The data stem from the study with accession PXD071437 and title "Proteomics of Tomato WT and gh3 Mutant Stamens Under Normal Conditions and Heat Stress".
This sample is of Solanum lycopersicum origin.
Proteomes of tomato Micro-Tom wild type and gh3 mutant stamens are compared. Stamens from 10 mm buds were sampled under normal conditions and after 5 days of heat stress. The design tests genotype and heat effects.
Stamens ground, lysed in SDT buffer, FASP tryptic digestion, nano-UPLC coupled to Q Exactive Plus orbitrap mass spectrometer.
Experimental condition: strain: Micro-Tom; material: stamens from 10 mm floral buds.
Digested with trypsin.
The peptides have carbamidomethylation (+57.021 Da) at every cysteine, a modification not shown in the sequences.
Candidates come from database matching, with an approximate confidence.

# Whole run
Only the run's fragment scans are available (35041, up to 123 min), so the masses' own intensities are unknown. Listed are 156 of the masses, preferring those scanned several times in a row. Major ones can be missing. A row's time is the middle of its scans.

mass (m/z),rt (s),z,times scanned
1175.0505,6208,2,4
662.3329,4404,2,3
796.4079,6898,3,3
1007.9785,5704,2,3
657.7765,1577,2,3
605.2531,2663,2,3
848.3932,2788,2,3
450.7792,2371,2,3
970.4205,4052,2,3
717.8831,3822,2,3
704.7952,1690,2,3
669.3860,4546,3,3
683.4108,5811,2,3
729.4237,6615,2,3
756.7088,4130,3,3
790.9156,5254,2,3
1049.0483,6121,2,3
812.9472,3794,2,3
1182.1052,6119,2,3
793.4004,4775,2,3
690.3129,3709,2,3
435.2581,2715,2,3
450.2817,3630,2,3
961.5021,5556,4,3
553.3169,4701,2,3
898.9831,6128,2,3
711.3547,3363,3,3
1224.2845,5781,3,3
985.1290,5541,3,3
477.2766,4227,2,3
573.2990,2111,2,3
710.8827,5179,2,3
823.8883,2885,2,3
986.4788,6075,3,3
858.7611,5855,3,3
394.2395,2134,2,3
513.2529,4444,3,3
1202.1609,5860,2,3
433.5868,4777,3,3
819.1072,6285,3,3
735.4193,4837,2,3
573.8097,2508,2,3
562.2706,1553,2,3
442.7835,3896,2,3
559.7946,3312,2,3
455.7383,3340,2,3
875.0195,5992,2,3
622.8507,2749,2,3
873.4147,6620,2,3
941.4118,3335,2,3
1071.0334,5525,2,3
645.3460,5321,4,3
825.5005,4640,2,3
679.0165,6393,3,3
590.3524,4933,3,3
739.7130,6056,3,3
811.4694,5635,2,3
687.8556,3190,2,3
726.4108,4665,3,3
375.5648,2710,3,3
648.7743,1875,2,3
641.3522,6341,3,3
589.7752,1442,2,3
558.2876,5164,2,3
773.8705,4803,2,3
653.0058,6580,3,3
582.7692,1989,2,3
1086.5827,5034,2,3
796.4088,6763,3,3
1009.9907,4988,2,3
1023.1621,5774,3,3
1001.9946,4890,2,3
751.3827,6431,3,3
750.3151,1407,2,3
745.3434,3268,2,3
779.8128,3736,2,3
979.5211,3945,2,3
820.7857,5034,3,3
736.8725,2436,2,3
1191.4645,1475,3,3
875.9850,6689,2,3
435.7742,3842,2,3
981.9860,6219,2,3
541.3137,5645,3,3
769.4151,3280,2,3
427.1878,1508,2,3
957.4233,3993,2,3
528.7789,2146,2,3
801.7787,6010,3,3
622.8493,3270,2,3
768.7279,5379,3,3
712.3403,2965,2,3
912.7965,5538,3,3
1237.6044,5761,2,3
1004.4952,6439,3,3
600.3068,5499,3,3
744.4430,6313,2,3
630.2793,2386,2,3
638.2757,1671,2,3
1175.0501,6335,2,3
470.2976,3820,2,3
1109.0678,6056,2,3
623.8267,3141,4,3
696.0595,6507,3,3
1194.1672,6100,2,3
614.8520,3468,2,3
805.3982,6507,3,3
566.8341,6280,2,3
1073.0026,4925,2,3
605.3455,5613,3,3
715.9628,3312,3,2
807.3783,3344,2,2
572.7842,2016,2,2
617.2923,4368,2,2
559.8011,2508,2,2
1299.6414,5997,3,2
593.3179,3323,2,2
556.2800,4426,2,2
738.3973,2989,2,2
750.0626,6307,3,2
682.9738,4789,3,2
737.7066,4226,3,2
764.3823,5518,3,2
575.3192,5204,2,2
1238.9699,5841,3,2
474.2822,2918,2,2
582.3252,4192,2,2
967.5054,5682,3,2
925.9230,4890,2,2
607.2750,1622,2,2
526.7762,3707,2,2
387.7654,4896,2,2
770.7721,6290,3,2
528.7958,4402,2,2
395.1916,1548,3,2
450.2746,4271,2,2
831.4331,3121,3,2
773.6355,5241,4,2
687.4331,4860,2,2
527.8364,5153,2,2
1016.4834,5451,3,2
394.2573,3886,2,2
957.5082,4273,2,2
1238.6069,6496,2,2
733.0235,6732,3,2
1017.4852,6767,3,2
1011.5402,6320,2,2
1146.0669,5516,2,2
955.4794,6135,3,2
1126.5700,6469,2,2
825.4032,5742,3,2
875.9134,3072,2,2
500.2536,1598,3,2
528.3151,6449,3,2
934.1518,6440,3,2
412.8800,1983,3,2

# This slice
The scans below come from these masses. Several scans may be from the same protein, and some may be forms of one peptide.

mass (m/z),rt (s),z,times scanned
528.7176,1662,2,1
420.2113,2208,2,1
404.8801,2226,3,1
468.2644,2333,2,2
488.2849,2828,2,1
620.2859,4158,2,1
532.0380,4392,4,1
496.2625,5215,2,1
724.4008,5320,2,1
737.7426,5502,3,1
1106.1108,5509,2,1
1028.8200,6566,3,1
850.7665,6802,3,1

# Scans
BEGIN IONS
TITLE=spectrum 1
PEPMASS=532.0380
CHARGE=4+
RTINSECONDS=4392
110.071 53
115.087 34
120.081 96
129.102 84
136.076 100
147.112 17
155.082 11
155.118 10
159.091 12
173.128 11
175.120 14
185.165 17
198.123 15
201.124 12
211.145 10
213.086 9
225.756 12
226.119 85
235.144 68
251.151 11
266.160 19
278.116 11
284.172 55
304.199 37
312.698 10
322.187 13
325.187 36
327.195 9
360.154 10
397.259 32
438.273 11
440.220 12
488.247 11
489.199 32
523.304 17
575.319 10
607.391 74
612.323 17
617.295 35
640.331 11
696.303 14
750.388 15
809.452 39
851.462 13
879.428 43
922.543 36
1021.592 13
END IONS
Best candidate: YVKPDFEPQVISDPLLHK
Certainty: 0.99
Next best: none in contention
Peak assignments: 110.071 (Imm-H), 120.081 (Imm-F), 129.102 (y1-H2O), 136.076 (Imm-Y), 147.112 (y1), 173.128 (internal IS-CO), 198.123 (internal PQ-CO), 201.124 (internal IS), 211.145 (internal PL), 213.086 (internal PD), 226.119 (internal PQ), 235.144 (a2), 251.151 (internal LH), 266.160 (y2-H2O), 284.172 (y2), 304.199 (y5++), 325.187 (internal PQV), 360.154 (internal PDF), 397.259 (y3), 438.273 (internal PQVI), 440.220 (b7++), 488.247 (internal KPDF), 489.199 (internal PDFE), 607.391 (y5), 640.331 (internal PQVISD), 750.388 (b6), 809.452 (y7), 879.428 (b7), 922.543 (y8), 1021.592 (y9)

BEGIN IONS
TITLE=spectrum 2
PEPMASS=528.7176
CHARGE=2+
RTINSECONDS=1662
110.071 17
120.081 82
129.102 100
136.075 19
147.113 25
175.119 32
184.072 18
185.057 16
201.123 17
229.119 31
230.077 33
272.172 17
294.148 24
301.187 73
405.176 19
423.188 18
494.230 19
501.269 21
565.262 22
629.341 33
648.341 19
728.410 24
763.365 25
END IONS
Best candidate: NDDFAAEM(+15.99)K
Certainty: 0.99
Next best: none in contention
Peak assignments: 120.081 (Imm-F), 129.102 (y1-H2O), 147.113 (y1), 230.077 (b2), 294.148 (y2), 405.176 (y3-H2O), 423.188 (y3), 494.230 (y4), 501.269 (y5-CH4SO), 565.262 (y5), 763.365 (y7-CH4SO)

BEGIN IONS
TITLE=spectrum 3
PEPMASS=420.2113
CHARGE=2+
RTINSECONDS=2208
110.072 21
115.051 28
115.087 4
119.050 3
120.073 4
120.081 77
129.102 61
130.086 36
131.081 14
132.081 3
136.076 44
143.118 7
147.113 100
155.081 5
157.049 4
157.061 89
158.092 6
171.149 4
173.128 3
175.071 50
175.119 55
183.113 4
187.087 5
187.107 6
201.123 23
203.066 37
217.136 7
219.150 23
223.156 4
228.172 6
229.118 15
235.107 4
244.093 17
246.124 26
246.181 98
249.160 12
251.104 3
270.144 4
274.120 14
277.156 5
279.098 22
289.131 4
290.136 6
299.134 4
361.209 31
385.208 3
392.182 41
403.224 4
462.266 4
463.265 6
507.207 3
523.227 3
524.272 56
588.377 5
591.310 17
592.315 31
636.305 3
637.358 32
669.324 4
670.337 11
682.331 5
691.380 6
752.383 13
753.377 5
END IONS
Best candidate: SDIYDVK
Certainty: 0.99
Next best: none in contention
Peak assignments: 129.102 (y1-H2O), 130.086 (y1-NH3), 136.076 (Imm-Y), 147.113 (y1), 175.071 (a2), 203.066 (b2), 228.172 (y2-H2O), 246.181 (y2), 361.209 (y3), 392.182 (internal DIY), 507.207 (internal DIYD), 524.272 (y4), 637.358 (y5), 752.383 (y6)

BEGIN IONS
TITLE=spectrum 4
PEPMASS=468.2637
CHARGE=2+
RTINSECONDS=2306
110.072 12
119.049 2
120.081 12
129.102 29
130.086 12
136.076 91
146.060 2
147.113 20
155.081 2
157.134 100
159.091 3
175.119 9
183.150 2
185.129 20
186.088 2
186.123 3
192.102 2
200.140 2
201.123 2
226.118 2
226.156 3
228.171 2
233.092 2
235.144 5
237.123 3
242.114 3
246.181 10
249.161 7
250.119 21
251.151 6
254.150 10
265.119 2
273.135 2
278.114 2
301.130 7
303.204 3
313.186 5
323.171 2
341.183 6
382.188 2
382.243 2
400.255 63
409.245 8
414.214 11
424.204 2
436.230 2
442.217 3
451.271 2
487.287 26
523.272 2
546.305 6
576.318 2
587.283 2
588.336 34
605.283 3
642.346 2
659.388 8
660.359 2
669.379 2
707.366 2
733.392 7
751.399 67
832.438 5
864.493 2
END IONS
Best candidate: ALYTSPGVK
Certainty: 0.99
Next best: none in contention
Peak assignments: 129.102 (y1-H2O), 130.086 (y1-NH3), 136.076 (Imm-Y), 147.113 (y1), 155.081 (internal PG), 157.134 (a2), 185.129 (b2), 228.171 (y2-H2O), 235.144 (y5-H2O++), 237.123 (internal YT-CO), 242.114 (internal SPG), 246.181 (y2), 254.150 (internal PGV), 265.119 (internal YT), 303.204 (y3), 341.183 (internal SPGV), 382.243 (y4-H2O), 400.255 (y4), 487.287 (y5), 588.336 (y6), 733.392 (y7-H2O), 751.399 (y7)

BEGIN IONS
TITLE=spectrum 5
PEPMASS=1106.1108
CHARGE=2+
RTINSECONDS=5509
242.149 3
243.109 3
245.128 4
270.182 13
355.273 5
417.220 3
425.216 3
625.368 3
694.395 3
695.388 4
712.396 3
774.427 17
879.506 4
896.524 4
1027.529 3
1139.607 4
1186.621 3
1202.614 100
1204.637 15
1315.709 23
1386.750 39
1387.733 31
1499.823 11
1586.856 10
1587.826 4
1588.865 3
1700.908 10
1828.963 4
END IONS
Best candidate: VGLIQNSIALPTTEPFLNQR
Certainty: 0.99
Next best: none in contention
Peak assignments: 242.149 (internal IQ), 243.109 (internal QN), 245.128 (internal PF), 270.182 (b3), 417.220 (y3), 625.368 (b6), 694.395 (b7-H2O), 712.396 (b7), 774.427 (y6), 879.506 (b9-NH3), 896.524 (b9), 1202.614 (y10), 1315.709 (y11), 1386.750 (y12), 1499.823 (y13), 1586.856 (y14), 1700.908 (y15), 1828.963 (y16)

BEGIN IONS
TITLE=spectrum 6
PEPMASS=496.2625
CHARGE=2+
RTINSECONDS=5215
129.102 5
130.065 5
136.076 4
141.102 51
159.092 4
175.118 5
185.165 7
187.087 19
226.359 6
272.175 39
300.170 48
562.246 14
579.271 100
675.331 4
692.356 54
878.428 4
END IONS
Best candidate: LWLPFCR
Certainty: 0.99
Next best: none in contention
Peak assignments: 159.092 (Imm-W), 175.118 (y1), 272.175 (a2), 300.170 (b2), 562.246 (y4-NH3), 579.271 (y4), 675.331 (y5-NH3), 692.356 (y5), 878.428 (y6)

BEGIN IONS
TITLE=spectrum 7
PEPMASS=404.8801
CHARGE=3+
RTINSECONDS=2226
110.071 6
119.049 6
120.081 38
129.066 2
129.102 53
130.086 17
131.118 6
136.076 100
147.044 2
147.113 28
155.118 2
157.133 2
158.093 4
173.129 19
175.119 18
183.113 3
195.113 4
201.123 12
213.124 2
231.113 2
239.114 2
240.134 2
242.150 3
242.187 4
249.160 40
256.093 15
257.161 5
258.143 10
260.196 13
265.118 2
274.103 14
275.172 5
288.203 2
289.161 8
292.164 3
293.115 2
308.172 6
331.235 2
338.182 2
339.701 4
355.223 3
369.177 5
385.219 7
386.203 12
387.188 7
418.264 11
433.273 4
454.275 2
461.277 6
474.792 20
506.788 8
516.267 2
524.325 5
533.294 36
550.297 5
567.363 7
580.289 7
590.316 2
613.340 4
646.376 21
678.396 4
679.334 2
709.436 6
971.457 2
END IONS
Best candidate: LKYEEFQQK
Certainty: 0.99
Next best: none in contention
Peak assignments: 120.081 (Imm-F), 129.102 (y1-H2O), 130.086 (y1-NH3), 136.076 (Imm-Y), 147.113 (y1), 242.187 (b2), 257.161 (y2-H2O), 258.143 (y2-NH3), 275.172 (y2), 385.219 (y3-H2O), 386.203 (y3-NH3), 550.297 (y4), 679.334 (y5), 971.457 (y7)

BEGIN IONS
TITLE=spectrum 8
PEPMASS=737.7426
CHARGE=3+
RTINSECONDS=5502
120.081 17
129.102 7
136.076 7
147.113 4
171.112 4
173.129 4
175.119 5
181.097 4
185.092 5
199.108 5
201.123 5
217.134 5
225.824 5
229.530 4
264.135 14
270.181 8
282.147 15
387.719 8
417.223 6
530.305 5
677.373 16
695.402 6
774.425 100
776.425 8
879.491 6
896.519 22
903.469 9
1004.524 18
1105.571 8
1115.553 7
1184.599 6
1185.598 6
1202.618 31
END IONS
The same neutral mass as scan 5, in a different charge state and at about the same time. Recurring here: that scan's b3, b9, y3, y6 and y10.
Best candidate: VGLIQNSIALPTTEPFLNQR
Certainty: 0.99
Next best: none in contention
Peak assignments: 120.081 (Imm-F), 129.102 (a2), 171.112 (internal GL), 173.129 (internal SI-CO), 175.119 (y1), 181.097 (internal PT-H2O), 199.108 (internal PT), 201.123 (internal SI), 270.181 (b3), 387.719 (y6++), 417.223 (y3), 530.305 (y4), 677.373 (y5), 774.425 (y6), 879.491 (b9-NH3), 896.519 (b9), 903.469 (y7), 1004.524 (y8), 1105.571 (y9), 1184.599 (y10-H2O), 1185.598 (y10-NH3), 1202.618 (y10)

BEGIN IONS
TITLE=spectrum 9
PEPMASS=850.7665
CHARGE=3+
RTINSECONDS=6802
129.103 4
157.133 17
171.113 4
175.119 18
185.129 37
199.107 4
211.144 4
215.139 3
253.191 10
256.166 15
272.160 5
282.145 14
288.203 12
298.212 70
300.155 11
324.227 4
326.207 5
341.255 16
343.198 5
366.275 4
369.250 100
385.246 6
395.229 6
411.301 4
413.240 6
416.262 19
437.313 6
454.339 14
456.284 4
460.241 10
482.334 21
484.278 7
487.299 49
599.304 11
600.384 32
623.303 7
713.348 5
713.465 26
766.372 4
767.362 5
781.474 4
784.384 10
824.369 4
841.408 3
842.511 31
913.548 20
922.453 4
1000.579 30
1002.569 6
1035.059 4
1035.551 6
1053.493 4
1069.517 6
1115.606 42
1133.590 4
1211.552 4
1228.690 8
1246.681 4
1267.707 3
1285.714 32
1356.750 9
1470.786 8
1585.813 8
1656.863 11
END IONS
Best candidate: KEPIVDVMNTVISAMALDYPTDK
Certainty: 0.60
Next best: none of these (prob. 0.40)
Peak assignments: 129.103 (y1-H2O), 460.241 (y4), 623.303 (y5), 922.453 (y8), 1053.493 (y9), 1211.552 (y11)
Looks chimeric with: SALAILMNLGLIEESK, 2+, precursor 851.48. Ions: 272.160 (b3), 343.198 (b4), 456.284 (b5), 1133.590 (y10)

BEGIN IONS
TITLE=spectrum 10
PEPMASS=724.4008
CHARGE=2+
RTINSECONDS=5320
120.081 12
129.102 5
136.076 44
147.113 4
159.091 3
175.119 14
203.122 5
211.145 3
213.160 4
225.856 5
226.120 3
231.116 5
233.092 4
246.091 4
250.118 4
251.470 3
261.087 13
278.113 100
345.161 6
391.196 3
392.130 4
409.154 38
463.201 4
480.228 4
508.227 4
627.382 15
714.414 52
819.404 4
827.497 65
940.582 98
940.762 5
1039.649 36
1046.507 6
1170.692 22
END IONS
Best candidate: YNMVIISPILER
Certainty: 0.99
Next best: none in contention
Peak assignments: 136.076 (Imm-Y), 175.119 (y1), 203.122 (internal MV-CO), 211.145 (internal PI), 213.160 (internal VI), 231.116 (internal MV), 246.091 (internal NM), 250.118 (a2), 261.087 (b2-NH3), 278.113 (b2), 345.161 (internal NMV), 392.130 (b3-NH3), 409.154 (b3), 480.228 (a4), 508.227 (b4), 627.382 (y5), 714.414 (y6), 827.497 (y7), 940.582 (y8), 1039.649 (y9), 1170.692 (y10)

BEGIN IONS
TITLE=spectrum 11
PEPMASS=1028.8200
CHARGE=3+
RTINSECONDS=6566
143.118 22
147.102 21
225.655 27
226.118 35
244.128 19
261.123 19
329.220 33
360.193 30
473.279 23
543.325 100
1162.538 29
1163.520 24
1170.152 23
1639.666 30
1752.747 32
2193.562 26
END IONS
Best candidate: VSGIMSNAPYVLVLDCDFFCHDPISAR with an M+1 precursor
Certainty: 0.60
Next best: none of these (prob. 0.40)
Peak assignments: 226.118 (b3-H2O), 244.128 (b3), 261.123 (internal PY), 360.193 (internal PYV), 473.279 (internal PYVL), 543.325 (y5), 1162.538 (y19++), 1639.666 (y13), 1752.747 (y14)

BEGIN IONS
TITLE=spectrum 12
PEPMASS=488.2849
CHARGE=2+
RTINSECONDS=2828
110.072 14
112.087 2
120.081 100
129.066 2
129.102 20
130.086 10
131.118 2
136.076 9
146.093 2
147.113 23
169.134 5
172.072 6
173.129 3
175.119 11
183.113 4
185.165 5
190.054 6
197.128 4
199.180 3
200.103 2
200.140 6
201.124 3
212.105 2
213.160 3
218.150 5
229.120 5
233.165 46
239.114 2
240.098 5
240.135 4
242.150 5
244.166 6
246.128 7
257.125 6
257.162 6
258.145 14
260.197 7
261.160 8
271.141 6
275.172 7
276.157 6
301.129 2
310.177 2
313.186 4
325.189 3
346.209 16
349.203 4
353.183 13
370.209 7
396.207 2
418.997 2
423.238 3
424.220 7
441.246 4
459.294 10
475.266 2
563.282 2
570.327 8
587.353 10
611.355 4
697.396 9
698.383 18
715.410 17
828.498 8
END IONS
Best candidate: FLQQLAQK
Certainty: 0.99
Next best: none in contention
Peak assignments: 120.081 (Imm-F), 129.102 (y1-H2O), 130.086 (y1-NH3), 147.113 (y1), 200.103 (internal AQ), 233.165 (a2), 242.150 (internal LQ), 257.125 (internal QQ), 257.162 (y2-H2O), 258.145 (y2-NH3), 261.160 (b2), 275.172 (y2), 313.186 (internal QLA), 346.209 (y3), 370.209 (internal LQQ), 441.246 (internal QQLA), 459.294 (y4), 570.327 (y5-NH3), 587.353 (y5), 698.383 (y6-NH3), 715.410 (y6), 828.498 (y7)

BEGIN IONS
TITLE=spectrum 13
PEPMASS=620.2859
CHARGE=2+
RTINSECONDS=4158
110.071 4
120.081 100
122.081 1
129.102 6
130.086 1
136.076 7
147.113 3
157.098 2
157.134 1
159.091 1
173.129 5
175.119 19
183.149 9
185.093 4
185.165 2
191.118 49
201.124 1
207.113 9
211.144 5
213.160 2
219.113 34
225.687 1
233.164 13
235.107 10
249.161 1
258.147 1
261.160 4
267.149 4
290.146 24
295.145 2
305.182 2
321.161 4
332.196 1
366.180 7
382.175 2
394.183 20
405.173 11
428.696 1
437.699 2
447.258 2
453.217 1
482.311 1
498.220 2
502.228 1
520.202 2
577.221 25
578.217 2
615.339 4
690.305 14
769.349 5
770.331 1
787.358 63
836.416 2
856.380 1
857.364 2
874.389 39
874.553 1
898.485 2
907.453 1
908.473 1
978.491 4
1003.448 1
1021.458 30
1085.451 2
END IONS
Best candidate: AFFSPLGDDDR
Certainty: 0.99
Next best: none in contention
Peak assignments: 120.081 (Imm-F), 157.098 (internal SP-CO), 175.119 (y1), 183.149 (internal PL-CO), 185.093 (internal SP), 191.118 (a2), 207.113 (internal FS-CO), 211.144 (internal PL), 219.113 (b2), 235.107 (internal FS), 267.149 (internal FF-CO), 290.146 (y2), 295.145 (internal FF), 366.180 (b3), 382.175 (internal FFS), 394.183 (y7++), 405.173 (y3), 428.696 (y8-H2O++), 437.699 (y8++), 453.217 (b4), 498.220 (internal PLGDD), 502.228 (y9-H2O++), 520.202 (y4), 577.221 (y5), 690.305 (y6), 769.349 (y7-H2O), 770.331 (y7-NH3), 787.358 (y7), 856.380 (y8-H2O), 857.364 (y8-NH3), 874.389 (y8), 1003.448 (y9-H2O), 1021.458 (y9)

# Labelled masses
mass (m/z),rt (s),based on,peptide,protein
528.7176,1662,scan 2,NDDFAAEM(+15.99)K,Uncharacterized protein (A0A3Q7HCE6)
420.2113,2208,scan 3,SDIYDVK,Uncharacterized protein (A0A3Q7HCE6)
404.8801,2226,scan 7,LKYEEFQQK,Uncharacterized protein (A0A3Q7HCE6)
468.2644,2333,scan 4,ALYTSPGVK,Uncharacterized protein (A0A3Q7HCE6)
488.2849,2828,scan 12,FLQQLAQK,Beta-ureidopropionase (A0A3Q7IF15)
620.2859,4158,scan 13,AFFSPLGDDDR,Uncharacterized protein (A0A3Q7HCE6)
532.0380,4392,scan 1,YVKPDFEPQVISDPLLHK,Beta-ureidopropionase (A0A3Q7IF15)
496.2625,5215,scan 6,LWLPFCR,Uncharacterized protein (A0A3Q7HCE6)
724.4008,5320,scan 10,YNMVIISPILER,Beta-ureidopropionase (A0A3Q7IF15)
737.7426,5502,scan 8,VGLIQNSIALPTTEPFLNQR,Beta-ureidopropionase (A0A3Q7IF15)
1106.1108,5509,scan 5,VGLIQNSIALPTTEPFLNQR,Beta-ureidopropionase (A0A3Q7IF15)
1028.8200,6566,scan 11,VSGIMSNAPYVLVLDCDFFCHDPISAR with an M+1 precursor (uncertain),"Uncharacterized protein (A0A3Q7HCE6), if the peptide is right"
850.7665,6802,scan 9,KEPIVDVMNTVISAMALDYPTDK (uncertain),"Uncharacterized protein (A0A3Q7HCE6), if the peptide is right"

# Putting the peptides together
- Scans 1, 5, 8, 10 and 12: 4 peptides of Beta-ureidopropionase (LOC101267567, A0A3Q7IF15). These scans cover residues 95-114, 169-188 and 391-408 of its 410 residues.
- Scans 2, 3, 4, 6, 7 and 13: 6 peptides of Uncharacterized protein (A0A3Q7HCE6). These scans cover residues 160-166, 177-187, 191-199, 203-211, 336-342 and 373-381 of its 482 residues. Scans 9 and 11 may belong here too.